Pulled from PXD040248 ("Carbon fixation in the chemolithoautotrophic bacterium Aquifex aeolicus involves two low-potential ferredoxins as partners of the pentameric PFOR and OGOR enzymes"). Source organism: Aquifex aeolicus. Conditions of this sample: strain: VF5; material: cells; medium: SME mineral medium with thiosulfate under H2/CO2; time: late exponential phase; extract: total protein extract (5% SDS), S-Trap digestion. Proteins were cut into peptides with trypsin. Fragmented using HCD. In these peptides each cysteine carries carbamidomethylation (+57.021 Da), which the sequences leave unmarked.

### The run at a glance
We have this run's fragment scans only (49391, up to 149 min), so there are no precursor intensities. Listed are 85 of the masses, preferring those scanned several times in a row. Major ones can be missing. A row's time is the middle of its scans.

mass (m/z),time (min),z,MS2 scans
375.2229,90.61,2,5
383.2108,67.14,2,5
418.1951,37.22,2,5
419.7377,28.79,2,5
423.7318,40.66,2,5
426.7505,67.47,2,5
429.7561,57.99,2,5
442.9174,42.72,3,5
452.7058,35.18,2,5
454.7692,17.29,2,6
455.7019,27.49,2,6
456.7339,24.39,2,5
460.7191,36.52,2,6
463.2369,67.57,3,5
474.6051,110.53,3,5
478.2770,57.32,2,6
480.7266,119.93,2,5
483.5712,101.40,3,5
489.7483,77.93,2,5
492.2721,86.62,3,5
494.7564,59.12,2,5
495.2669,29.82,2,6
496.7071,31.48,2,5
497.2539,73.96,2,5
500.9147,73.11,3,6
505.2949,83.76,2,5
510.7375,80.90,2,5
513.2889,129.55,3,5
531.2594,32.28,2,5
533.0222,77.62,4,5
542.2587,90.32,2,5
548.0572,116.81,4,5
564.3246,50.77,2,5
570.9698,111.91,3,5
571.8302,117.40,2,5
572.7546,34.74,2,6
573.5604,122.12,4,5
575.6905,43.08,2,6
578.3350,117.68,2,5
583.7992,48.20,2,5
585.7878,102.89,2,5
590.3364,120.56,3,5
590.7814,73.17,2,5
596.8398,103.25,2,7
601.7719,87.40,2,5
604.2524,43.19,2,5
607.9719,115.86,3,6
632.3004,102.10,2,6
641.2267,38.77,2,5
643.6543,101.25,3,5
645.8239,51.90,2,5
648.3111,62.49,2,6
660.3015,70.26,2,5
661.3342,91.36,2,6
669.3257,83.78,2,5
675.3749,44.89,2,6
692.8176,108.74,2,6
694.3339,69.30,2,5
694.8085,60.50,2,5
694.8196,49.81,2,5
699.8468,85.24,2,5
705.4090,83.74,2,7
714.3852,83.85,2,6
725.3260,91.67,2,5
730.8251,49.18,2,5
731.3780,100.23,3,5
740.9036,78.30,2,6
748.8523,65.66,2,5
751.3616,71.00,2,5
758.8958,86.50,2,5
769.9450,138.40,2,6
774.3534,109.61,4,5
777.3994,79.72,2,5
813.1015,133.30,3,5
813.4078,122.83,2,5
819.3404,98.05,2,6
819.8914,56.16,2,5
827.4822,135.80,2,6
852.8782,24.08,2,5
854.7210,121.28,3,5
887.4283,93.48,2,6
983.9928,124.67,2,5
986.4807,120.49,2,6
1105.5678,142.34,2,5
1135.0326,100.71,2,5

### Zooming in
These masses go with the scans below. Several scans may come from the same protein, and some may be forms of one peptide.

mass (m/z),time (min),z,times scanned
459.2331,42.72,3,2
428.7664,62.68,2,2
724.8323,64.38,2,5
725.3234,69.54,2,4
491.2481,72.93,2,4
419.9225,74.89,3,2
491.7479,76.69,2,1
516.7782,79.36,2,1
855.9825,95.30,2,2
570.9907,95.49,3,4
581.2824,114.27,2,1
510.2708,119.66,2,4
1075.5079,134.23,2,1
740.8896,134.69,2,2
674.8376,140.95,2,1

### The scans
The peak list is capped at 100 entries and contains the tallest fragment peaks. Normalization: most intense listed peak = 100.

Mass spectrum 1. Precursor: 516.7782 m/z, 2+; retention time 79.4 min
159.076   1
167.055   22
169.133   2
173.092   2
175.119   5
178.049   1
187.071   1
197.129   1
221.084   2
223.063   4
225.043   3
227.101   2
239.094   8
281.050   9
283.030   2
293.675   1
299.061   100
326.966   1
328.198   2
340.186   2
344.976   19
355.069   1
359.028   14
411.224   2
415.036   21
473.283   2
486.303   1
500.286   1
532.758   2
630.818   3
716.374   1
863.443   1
Labelled peaks: -
Proposed peptide: no confident match

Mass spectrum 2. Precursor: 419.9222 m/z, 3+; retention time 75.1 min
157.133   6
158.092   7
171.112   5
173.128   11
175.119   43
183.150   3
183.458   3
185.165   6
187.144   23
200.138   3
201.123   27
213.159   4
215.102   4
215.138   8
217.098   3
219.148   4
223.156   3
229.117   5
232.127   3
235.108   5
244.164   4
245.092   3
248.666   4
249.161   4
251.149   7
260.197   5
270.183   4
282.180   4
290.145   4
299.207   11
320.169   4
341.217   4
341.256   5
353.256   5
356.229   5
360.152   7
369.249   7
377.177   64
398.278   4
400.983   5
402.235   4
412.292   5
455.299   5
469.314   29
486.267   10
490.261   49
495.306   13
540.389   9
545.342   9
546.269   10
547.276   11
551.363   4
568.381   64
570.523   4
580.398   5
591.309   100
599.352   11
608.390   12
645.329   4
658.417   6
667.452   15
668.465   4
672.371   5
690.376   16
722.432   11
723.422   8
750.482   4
Labelled peaks: {"y1 +R": 175.119, "y2 +D": 290.145, "y3 +S": 377.177, "y4 +I": 490.261, "y5 +T": 591.309, "y6 +V": 690.376, "b2 +KA": 200.138, "b3 +V": 299.207, "b4 +I": 412.292, "b5 +G": 469.314, "b6 +V": 568.381, "b7 +V": 667.452, "y1-NH3": 158.092, "y3-NH3": 360.152, "y6-H2O": 672.371, "b3-NH3": 282.180, "b8-H2O": 750.482, "a6": 540.389, "int AV": 171.112, "int VT-CO": 173.128, "int VI-CO": 185.165, "int TI-CO": 187.144, "int VT": 201.123, "int VI": 213.159, "int TI": 215.138, "int VIG": 270.183, "int AVIG": 341.217, "int VIGV": 369.249}
Proposed peptide: KAVIGVVTISDR
Assignment confidence: confident, 99%
Protein: Molybdopterin adenylyltransferase (mog, O66472)

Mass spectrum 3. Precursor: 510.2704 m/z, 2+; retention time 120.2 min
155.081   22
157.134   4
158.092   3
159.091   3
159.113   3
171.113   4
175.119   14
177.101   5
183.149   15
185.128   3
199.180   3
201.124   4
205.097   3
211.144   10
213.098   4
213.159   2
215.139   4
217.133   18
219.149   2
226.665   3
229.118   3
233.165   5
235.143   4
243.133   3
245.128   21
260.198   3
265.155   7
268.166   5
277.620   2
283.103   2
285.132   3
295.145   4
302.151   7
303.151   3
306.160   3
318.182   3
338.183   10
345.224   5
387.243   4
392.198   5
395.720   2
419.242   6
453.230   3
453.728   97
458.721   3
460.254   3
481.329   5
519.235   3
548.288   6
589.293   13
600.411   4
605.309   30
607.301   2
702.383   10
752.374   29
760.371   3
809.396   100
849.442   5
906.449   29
Labelled peaks: {"y1 +R": 175.119, "y2 +M": 306.160, "y3 +L": 419.242, "y4 +E": 548.288, "y5 +G": 605.309, "y6 +F": 752.374, "y7 +G": 809.396, "y8 +P": 906.449, "y8++": 453.728, "b2 +LP": 211.144, "b3 +G": 268.166, "y1-NH3": 158.092, "a2": 183.149, "int PG": 155.081, "int GF-CO": 177.101, "int GF": 205.097, "int EL-CO": 215.139, "int EL": 243.133, "int PGF": 302.151}
Proposed peptide: LPGFGELMR
Assignment confidence: confident, 99%
Protein: Molybdopterin adenylyltransferase (mog, O66472)

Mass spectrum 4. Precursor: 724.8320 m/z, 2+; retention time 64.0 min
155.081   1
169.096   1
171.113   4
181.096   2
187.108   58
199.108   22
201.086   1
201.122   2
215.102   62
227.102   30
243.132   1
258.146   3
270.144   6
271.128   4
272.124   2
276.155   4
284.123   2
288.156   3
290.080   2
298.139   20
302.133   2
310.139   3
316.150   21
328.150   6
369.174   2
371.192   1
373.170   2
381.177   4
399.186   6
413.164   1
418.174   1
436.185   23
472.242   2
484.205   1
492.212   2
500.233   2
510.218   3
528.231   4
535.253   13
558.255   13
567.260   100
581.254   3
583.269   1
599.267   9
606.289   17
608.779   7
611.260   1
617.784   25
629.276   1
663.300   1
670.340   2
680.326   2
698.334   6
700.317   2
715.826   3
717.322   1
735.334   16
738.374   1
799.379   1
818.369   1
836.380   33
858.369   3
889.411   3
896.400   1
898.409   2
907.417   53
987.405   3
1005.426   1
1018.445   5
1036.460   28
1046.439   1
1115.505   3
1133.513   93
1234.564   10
Labelled peaks: {"y2 +EK": 276.155, "y3 +C": 436.185, "y4 +V": 535.253, "y5 +A": 606.289, "y6 +E": 735.334, "y7 +T": 836.380, "y8 +A": 907.417, "y9 +E": 1036.460, "y10 +P": 1133.513, "y10++": 567.260, "y11 +T": 1234.564, "y11++": 617.784, "b2 +DV": 215.102, "b3 +T": 316.150, "y2-H2O": 258.146, "y3-H2O": 418.174, "y6-H2O": 717.322, "y7-H2O": 818.369, "y8-H2O": 889.411, "y9-H2O": 1018.445, "y9-NH3++": 510.218, "y10-H2O": 1115.505, "y10-H2O++": 558.255, "y11-H2O++": 608.779, "b3-H2O": 298.139, "b9-H2O": 896.400, "a2": 187.108, "a3": 288.156, "precursor-H2O++": 715.826, "int AV": 171.113, "int TP-H2O": 181.096, "int TP": 199.108, "int EA": 201.086, "int VT": 201.122, "int PE": 227.102, "int EAT-H2O": 284.123, "int CE": 290.080, "int EAT": 302.133, "int TPE-H2O": 310.139, "int TPE": 328.150, "int ATEA": 373.170, "int TPEA": 399.186, "int PEATE": 528.231, "int PEATEA": 599.267}
Proposed peptide: DVTPEATEAVCEK
Assignment confidence: confident, 99%
Protein: Molybdopterin adenylyltransferase (mog, O66472)

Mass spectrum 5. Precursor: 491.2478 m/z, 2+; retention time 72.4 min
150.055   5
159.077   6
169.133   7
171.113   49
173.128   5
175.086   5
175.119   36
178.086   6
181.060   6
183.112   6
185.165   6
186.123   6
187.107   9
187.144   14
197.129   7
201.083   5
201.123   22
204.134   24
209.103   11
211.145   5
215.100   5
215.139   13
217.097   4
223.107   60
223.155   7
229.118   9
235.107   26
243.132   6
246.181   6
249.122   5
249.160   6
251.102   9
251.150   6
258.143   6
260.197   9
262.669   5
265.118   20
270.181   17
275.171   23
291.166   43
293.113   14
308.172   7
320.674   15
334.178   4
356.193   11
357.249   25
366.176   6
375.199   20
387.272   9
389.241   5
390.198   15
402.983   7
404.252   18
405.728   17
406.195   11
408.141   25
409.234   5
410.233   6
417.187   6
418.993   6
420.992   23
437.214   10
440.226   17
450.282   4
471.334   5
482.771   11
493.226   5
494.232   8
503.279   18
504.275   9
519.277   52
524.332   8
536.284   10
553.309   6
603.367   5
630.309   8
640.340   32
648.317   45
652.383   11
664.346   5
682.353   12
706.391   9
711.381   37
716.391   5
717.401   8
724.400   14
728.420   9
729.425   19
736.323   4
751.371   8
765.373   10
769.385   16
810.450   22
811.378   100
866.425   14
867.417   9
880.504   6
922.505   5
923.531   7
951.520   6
Labelled peaks: {"y2 +GK": 204.134, "y3 +S": 291.166, "y4 +I": 404.252, "y5 +D": 519.277, "y6 +E": 648.317, "y7 +Y": 811.378, "y7++": 406.195, "b2 +GI": 171.113, "b3 +Y": 334.178, "y2-H2O": 186.123, "y2-NH3": 187.107, "y6-H2O": 630.309, "int ISG": 258.143, "int YED": 408.141}
Proposed peptide: GIYEDISGK
Assignment confidence: confident, 99%
Protein: Molybdopterin adenylyltransferase (mog, O66472)

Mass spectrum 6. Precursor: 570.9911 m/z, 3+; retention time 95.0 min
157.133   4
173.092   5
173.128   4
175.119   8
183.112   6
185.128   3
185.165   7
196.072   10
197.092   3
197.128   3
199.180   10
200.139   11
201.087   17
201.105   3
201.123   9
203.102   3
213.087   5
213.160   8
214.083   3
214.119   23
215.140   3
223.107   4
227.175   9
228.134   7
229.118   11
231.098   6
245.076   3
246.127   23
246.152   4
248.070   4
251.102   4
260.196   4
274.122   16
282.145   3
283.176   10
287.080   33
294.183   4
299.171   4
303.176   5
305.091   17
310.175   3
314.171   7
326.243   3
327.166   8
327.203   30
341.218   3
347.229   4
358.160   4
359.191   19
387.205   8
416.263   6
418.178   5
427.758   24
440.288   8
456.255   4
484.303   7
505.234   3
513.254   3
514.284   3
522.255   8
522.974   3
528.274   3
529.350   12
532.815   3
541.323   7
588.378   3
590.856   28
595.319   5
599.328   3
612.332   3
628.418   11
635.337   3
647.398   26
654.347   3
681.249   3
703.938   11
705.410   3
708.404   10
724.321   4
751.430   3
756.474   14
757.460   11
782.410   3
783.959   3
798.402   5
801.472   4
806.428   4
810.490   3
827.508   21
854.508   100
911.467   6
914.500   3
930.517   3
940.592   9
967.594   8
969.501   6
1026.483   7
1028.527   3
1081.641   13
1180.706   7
Labelled peaks: {"y2 +IK": 260.196, "y3 +S": 347.229, "y7": 757.460, "y8 +P": 854.508, "y8++": 427.758, "y9 +L": 967.594, "y9++": 484.303, "y10 +N": 1081.641, "y10++": 541.323, "y11 +V": 1180.706, "y11++": 590.856, "y12++ +I": 647.398, "y13++ +L": 703.938, "y14++ +C": 783.959, "y14+++": 522.974, "b3 +GSC": 305.091, "b4 +L": 418.178, "y10-NH3++": 532.815, "b3-H2O": 287.080, "b5-H2O": 513.254, "int PGK": 283.176, "int LIV": 326.243, "int IVN": 327.203, "int CLI": 387.205, "int LIVN": 440.288, "int PGKPQS": 595.319}
Proposed peptide: GSCLIVNLPGKPQSIK
Assignment confidence: confident, 99%
Protein: Molybdopterin adenylyltransferase (mog, O66472)

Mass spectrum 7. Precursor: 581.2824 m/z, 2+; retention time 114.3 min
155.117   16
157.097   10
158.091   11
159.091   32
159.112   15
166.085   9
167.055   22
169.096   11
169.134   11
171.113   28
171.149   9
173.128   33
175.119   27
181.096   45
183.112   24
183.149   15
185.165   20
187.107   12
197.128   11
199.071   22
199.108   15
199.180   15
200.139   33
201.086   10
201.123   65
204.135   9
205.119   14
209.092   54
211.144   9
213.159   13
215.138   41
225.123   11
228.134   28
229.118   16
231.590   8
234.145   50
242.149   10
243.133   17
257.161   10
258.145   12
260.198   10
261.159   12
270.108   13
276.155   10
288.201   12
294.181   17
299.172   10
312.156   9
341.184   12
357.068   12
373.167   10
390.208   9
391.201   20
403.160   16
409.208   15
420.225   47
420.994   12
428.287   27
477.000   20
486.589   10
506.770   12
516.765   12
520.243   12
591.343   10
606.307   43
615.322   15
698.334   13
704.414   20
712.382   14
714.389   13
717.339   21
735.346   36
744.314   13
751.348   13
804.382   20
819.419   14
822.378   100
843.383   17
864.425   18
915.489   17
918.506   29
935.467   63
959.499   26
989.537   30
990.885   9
Labelled peaks: {"y2 +SK": 234.145, "y3 +W": 420.225, "y4 +W": 606.307, "y5 +E": 735.346, "y6 +S": 822.378, "y7 +L": 935.467, "y8++ +P": 516.765, "y5-H2O": 717.339, "b2-H2O": 209.092, "b4-H2O": 409.208, "a2": 199.108, "int SEW": 403.160, "immonium W": 159.091}
Proposed peptide: EPLSEWWSK
Assignment confidence: confident, 99%
Protein: Uncharacterized protein aq_1959 (aq_1959, O67771)

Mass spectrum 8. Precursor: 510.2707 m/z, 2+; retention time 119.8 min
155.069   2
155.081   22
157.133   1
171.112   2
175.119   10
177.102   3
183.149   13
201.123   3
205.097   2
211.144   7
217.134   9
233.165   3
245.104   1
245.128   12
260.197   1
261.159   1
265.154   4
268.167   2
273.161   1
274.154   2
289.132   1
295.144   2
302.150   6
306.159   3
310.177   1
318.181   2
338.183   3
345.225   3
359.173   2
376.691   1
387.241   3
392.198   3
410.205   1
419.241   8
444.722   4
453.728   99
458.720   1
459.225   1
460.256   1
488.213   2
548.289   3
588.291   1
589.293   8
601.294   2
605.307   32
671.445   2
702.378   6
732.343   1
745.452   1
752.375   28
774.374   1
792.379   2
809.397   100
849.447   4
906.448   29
The same precursor as scan 3 and at about the same time. The peaks in common include that scan's y2, y3, y4, y5, y6, y7, y8 and y8++.
Labelled peaks: {"y1 +R": 175.119, "y2 +M": 306.159, "y3 +L": 419.241, "y4 +E": 548.289, "y5 +G": 605.307, "y6 +F": 752.375, "y6++": 376.691, "y7 +G": 809.397, "y8 +P": 906.448, "y8++": 453.728, "b2 +LP": 211.144, "b3 +G": 268.167, "b6 +FGE": 601.294, "y2-NH3": 289.132, "y8-H2O++": 444.722, "a2": 183.149, "int PG": 155.081, "int GF-CO": 177.102, "int GF": 205.097, "int PGF": 302.150, "int PGFG": 359.173, "int PGFGE": 488.213}
Proposed peptide: LPGFGELMR
Assignment confidence: confident, 99%
Protein: Molybdopterin adenylyltransferase (mog, O66472)

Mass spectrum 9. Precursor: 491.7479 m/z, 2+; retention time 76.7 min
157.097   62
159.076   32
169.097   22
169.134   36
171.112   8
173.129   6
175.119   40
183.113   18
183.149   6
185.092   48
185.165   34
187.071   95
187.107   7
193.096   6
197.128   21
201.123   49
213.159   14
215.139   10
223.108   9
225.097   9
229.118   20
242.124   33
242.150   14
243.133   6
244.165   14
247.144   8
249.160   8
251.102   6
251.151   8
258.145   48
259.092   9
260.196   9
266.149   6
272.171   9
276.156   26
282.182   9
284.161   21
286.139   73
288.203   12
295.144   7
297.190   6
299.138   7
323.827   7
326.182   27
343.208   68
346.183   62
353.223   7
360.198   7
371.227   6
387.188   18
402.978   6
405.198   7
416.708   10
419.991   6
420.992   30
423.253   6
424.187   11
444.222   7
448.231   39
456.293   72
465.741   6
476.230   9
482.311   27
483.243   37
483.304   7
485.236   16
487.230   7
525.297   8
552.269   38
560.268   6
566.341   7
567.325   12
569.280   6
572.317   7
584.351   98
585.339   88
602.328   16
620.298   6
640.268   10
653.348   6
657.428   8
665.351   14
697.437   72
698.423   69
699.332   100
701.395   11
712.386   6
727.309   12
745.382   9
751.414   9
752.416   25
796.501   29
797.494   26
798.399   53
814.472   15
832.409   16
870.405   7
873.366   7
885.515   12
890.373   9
Labelled peaks: {"y2 +EK": 276.156, "y3 +E": 405.198, "y4 +F": 552.269, "y5 +F": 699.332, "y6 +V": 798.399, "y7++ +P": 448.231, "b2 +SP": 185.092, "b3 +V": 284.161, "y2-H2O": 258.145, "y3-H2O": 387.188, "b3-H2O": 266.149, "a2": 157.097, "int FFE": 424.187}
Proposed peptide: SPVFFEEK
Assignment confidence: confident, 99%
Protein: Uncharacterized protein aq_836 (aq_836, O67008)

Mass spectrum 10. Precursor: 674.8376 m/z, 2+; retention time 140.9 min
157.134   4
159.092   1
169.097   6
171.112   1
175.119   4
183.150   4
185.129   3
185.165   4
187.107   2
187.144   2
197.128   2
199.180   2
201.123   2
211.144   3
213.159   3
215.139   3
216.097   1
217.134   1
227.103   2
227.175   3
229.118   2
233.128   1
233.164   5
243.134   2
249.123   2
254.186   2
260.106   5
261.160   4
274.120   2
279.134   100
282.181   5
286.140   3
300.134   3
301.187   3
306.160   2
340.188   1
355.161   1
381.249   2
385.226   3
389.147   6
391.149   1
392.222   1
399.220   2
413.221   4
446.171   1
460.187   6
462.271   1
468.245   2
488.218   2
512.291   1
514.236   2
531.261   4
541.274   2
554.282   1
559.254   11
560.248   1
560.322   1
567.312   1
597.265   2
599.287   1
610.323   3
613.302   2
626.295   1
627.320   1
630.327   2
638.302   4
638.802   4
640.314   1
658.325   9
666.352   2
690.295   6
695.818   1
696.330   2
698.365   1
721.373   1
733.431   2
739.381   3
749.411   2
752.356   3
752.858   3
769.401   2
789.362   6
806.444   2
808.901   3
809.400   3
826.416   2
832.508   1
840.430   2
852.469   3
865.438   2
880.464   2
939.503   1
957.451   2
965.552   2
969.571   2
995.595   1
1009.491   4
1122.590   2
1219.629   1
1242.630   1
Labelled peaks: {"y2 +PY": 279.134, "y3 +I": 392.222, "b2 +VC": 260.106, "b4 +LD": 488.218, "b5 +A": 559.254, "b6 +V": 658.325, "b7 +M": 789.362, "b9 +PA": 957.451, "b6-H2O": 640.314, "a5": 531.261, "a6": 630.327, "int PAI": 282.181, "int DAV": 286.140, "int CLD": 389.147, "int MPAI": 413.221, "int CLDA": 460.187}
Proposed peptide: VCLDAVMPAIPY
Assignment confidence: confident, 99%
Protein: Molybdopterin adenylyltransferase (mog, O66472)

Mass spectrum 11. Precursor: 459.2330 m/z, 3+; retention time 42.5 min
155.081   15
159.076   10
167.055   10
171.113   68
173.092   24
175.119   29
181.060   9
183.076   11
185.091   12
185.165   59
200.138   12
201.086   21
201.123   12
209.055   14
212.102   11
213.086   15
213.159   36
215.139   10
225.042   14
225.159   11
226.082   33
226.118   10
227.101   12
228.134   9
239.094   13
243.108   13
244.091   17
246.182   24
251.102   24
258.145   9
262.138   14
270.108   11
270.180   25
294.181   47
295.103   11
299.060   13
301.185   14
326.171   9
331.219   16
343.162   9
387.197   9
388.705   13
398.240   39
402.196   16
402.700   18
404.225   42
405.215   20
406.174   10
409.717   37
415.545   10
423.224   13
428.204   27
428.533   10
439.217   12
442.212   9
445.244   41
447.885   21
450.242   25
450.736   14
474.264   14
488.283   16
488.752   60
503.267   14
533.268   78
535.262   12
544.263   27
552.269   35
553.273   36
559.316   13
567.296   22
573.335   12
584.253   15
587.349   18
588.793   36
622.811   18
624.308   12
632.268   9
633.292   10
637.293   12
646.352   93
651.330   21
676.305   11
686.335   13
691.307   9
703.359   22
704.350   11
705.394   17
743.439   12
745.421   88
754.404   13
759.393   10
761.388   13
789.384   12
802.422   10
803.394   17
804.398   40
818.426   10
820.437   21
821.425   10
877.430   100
Labelled peaks: {"y2 +FK": 294.181, "y3 +E": 423.224, "y4 +E": 552.269, "y5 +V": 651.330, "y5++": 326.171, "y7 +PE": 877.430, "y7++": 439.217, "y8++ +K": 503.267, "y10++ +GA": 567.296, "b2 +NQ": 243.108, "y3-H2O": 405.215, "y11-NH3++": 622.811, "b2-NH3": 226.082}
Proposed peptide: NQGAKPEVEEFK
Assignment confidence: confident, 99%
Protein: Uncharacterized protein aq_836 (aq_836, O67008)

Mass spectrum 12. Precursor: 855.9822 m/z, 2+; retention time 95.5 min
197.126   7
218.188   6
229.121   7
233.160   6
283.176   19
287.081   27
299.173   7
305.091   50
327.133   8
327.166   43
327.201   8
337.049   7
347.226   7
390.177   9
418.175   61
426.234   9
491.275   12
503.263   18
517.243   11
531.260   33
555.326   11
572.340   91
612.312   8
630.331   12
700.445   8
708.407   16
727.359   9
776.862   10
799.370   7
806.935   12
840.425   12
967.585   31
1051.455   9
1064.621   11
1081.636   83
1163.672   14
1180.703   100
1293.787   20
Same neutral mass as scan 6, in a different charge state and at about the same time. Shared peaks include scan 6's b3, b4, y3, y9, y10 and y11.
Labelled peaks: {"y3 +SIK": 347.226, "y5 +PQ": 572.340, "y9": 967.585, "y10 +N": 1081.636, "y11 +V": 1180.703, "y12 +I": 1293.787, "b3 +GSC": 305.091, "b4 +L": 418.175, "b5 +I": 531.260, "b6 +V": 630.331, "y11-NH3": 1163.672, "b3-H2O": 287.081, "b6-H2O": 612.312, "b8-NH3": 840.425, "a4": 390.177, "a5": 503.263, "int PGK": 283.176, "int IVN": 327.201, "int PQSI": 426.234}
Proposed peptide: GSCLIVNLPGKPQSIK
Assignment confidence: confident, 99%
Protein: Molybdopterin adenylyltransferase (mog, O66472)

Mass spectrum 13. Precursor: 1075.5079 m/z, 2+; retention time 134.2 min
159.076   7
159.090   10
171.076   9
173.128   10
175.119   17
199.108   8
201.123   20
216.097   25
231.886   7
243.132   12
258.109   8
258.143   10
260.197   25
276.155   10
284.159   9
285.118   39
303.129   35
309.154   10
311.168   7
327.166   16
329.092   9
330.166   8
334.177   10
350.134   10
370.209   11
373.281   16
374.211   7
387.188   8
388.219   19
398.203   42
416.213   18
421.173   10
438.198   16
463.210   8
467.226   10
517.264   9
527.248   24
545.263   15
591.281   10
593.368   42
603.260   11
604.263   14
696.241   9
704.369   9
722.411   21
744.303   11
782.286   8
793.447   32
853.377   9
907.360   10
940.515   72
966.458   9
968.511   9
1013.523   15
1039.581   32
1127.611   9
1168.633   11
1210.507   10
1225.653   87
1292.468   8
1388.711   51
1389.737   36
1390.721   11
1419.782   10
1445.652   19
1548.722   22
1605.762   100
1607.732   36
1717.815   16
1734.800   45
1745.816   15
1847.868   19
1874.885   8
Labelled peaks: {"y2 +IK": 260.197, "y3 +I": 373.281, "y5 +GY": 593.368, "y6 +E": 722.411, "y7 +A": 793.447, "y8 +F": 940.515, "y9 +V": 1039.581, "y10 +E": 1168.633, "y11 +G": 1225.653, "y12 +Y": 1388.711, "y13 +C": 1548.722, "y14 +G": 1605.762, "y15 +E": 1734.800, "y16 +L": 1847.868, "b3 +SGA": 216.097, "b4 +S": 303.129, "b5 +L": 416.213, "b6 +E": 545.263, "b12": 1210.507, "b4-H2O": 285.118, "b5-H2O": 398.203, "b6-H2O": 527.248, "b8-H2O": 744.303, "b9-H2O": 907.360, "a5": 388.219, "a6": 517.264, "int AS": 159.076, "int SL-CO": 173.128, "int SL": 201.123, "int LE": 243.132, "int AEG": 258.109, "int SLE": 330.166, "int GYI": 334.177, "int YGE": 350.134, "int SLEG": 387.188, "int AEGY": 421.173}
Proposed peptide: SGASLEGCYGEVFAEGYIIK
Assignment confidence: confident, 99%
Protein: Uncharacterized protein aq_1959 (aq_1959, O67771)

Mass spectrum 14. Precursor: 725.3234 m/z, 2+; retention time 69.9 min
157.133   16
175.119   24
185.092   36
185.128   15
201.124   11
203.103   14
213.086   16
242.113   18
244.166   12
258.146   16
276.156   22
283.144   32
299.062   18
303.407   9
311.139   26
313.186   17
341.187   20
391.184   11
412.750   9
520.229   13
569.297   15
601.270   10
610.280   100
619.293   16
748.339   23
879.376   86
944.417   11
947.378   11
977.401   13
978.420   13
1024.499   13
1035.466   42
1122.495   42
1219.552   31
Labelled peaks: {"y2 +EK": 276.156, "y3 +D": 391.184, "y4 +E": 520.229, "y5 +V": 619.293, "y6 +E": 748.339, "y7 +M": 879.376, "y9 +GV": 1035.466, "y10 +S": 1122.495, "y11 +P": 1219.552, "y11++": 610.280, "y2-H2O": 258.146, "y11-H2O++": 601.270, "b2-H2O": 213.086, "a2": 203.103, "int PS": 185.092, "int PSG": 242.113}
Proposed peptide: ETPSGVMEVEDEK
Assignment confidence: confident, 99%
Protein: Uncharacterized protein aq_1959 (aq_1959, O67771)

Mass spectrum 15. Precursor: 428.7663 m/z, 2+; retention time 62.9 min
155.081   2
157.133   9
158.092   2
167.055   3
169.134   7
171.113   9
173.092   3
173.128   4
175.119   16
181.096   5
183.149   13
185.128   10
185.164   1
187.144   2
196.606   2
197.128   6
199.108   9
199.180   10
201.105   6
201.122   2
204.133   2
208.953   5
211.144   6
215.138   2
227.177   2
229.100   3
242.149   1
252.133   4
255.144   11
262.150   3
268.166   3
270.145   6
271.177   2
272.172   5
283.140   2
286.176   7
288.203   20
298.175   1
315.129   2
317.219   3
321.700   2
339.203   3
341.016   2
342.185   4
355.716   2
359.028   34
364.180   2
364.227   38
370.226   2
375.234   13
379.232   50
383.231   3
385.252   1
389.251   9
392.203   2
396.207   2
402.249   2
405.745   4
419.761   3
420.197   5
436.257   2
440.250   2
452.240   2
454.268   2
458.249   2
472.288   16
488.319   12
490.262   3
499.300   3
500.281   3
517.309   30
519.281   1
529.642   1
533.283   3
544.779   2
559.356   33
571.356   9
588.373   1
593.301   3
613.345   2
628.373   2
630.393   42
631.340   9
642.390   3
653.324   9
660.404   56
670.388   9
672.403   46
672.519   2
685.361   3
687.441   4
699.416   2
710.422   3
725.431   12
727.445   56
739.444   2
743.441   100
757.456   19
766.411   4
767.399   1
Labelled peaks: {"y1 +R": 175.119, "y2 +S": 262.150, "y3 +L": 375.234, "y4 +I": 488.319, "y5 +A": 559.356, "y6 +T": 660.404, "y7 +P": 757.456, "y7++": 379.232, "b2 +VP": 197.128, "b3 +T": 298.175, "y1-NH3": 158.092, "y5-H2O++": 271.177, "y6-H2O": 642.390, "y6-H2O++": 321.700, "y7-H2O": 739.444, "y7-H2O++": 370.226, "a2": 169.134, "precursor-H2O++": 419.761, "int PTA-H2O": 252.133, "int TAI-H2O": 268.166, "int PTA": 270.145, "int TAI": 286.176, "int PTAI": 383.231}
Proposed peptide: VPTAILSR
Assignment confidence: confident, 99%
Protein: Molybdopterin adenylyltransferase (mog, O66472)

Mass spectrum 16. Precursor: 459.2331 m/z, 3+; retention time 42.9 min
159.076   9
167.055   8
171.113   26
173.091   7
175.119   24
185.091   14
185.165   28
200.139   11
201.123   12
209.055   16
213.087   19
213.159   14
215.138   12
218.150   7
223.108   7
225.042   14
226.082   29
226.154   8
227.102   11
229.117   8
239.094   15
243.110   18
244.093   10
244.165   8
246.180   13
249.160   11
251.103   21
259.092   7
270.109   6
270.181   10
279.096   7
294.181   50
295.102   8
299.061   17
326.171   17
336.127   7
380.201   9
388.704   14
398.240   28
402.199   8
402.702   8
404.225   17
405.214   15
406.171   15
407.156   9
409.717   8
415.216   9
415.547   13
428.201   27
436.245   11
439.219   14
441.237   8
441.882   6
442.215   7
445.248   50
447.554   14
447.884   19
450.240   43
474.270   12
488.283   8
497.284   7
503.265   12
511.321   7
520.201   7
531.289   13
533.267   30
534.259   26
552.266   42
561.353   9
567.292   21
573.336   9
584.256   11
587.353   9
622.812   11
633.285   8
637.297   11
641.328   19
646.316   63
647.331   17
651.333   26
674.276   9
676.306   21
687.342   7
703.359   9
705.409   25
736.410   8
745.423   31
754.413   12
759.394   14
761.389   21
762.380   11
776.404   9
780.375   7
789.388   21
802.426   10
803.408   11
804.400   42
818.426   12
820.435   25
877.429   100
Same precursor as scan 11 and at about the same time. The peaks in common include scan 11's y2, y4, y5, y5++, y7, y7++, y8++ and y10++.
Labelled peaks: {"y2 +FK": 294.181, "y4 +EE": 552.266, "y5 +V": 651.333, "y5++": 326.171, "y6 +E": 780.375, "y7 +P": 877.429, "y7++": 439.219, "y8++ +K": 503.265, "y10++ +GA": 567.292, "b2 +NQ": 243.110, "y3-H2O": 405.214, "y4-H2O": 534.259, "y11-NH3++": 622.812, "b2-NH3": 226.082, "int PEVEE": 584.256}
Proposed peptide: NQGAKPEVEEFK
Assignment confidence: confident, 99%
Protein: Uncharacterized protein aq_836 (aq_836, O67008)

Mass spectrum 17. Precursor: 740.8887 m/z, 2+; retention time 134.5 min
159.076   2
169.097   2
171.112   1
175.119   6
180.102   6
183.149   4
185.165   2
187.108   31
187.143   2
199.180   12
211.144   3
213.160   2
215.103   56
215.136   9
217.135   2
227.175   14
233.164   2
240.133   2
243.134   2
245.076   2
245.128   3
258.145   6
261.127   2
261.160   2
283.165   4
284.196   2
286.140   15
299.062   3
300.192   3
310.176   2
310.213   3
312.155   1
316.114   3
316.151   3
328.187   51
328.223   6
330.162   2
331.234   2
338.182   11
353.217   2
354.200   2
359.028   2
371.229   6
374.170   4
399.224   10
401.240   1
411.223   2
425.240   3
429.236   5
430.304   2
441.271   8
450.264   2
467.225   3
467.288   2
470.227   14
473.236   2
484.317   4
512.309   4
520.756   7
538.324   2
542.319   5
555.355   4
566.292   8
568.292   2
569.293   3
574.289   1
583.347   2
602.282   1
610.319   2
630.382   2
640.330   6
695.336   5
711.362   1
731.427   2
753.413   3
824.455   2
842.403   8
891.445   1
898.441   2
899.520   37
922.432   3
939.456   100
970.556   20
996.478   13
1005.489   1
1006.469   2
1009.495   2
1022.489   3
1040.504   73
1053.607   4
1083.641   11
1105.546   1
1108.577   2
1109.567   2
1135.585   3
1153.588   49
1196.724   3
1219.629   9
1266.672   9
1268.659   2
Labelled peaks: {"y1 +R": 175.119, "y2 +Y": 338.182, "y3 +E": 467.225, "y4 +V": 566.292, "y5 +E": 695.336, "y6 +F": 842.403, "y7 +P": 939.456, "y7++": 470.227, "y8 +T": 1040.504, "y8++": 520.756, "y9 +I": 1153.588, "y10 +I": 1266.672, "b2 +DV": 215.103, "b3 +I": 328.187, "b4 +I": 441.271, "b5 +T": 542.319, "y7-NH3": 922.432, "y8-H2O": 1022.489, "y9-H2O": 1135.585, "y9-H2O++": 568.292, "b3-H2O": 310.176, "a2": 187.108, "a3": 300.192, "int VI-CO": 185.165, "int II-CO": 199.180, "int VI": 213.160, "int PF-CO": 217.135, "int II": 227.175, "int PF": 245.128, "int IIT-H2O": 310.213, "int IIT": 328.223, "int PFE": 374.170, "int PFEV": 473.236, "int PFEVE": 602.282}
Proposed peptide: DVIITPFEVEYR
Assignment confidence: confident, 99%
Protein: Molybdopterin adenylyltransferase (mog, O66472)

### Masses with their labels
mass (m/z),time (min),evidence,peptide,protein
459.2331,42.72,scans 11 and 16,NQGAKPEVEEFK,aq_836
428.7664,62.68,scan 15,VPTAILSR,mog
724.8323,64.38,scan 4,DVTPEATEAVCEK,mog
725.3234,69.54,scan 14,ETPSGVMEVEDEK,aq_1959
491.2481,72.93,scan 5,GIYEDISGK,mog
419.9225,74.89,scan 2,KAVIGVVTISDR,mog
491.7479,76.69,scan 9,SPVFFEEK,aq_836
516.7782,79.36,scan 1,unknown,-
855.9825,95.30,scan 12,GSCLIVNLPGKPQSIK,mog
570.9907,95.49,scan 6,GSCLIVNLPGKPQSIK,mog
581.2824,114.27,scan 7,EPLSEWWSK,aq_1959
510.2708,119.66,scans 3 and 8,LPGFGELMR,mog
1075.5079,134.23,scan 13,SGASLEGCYGEVFAEGYIIK,aq_1959
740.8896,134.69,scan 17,DVIITPFEVEYR,mog
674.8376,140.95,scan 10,VCLDAVMPAIPY,mog

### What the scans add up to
- Scans 2, 3, 4, 5, 6, 8, 10, 12, 15 and 17: 8 peptides of Molybdopterin adenylyltransferase (mog, O66472). These scans cover residues 5-16, 20-28, 36-47, 84-96, 98-106, 113-120 and 127-154 of its 178 residues.
- Scans 7, 13 and 14: 3 peptides of Uncharacterized protein aq_1959 (aq_1959, O67771). These scans cover residues 29-37, 118-130 and 139-158 of its 160 residues.
- Scans 9, 11 and 16: 2 peptides of Uncharacterized protein aq_836 (aq_836, O67008). These scans cover residues 122-133 and 195-202 of its 232 residues.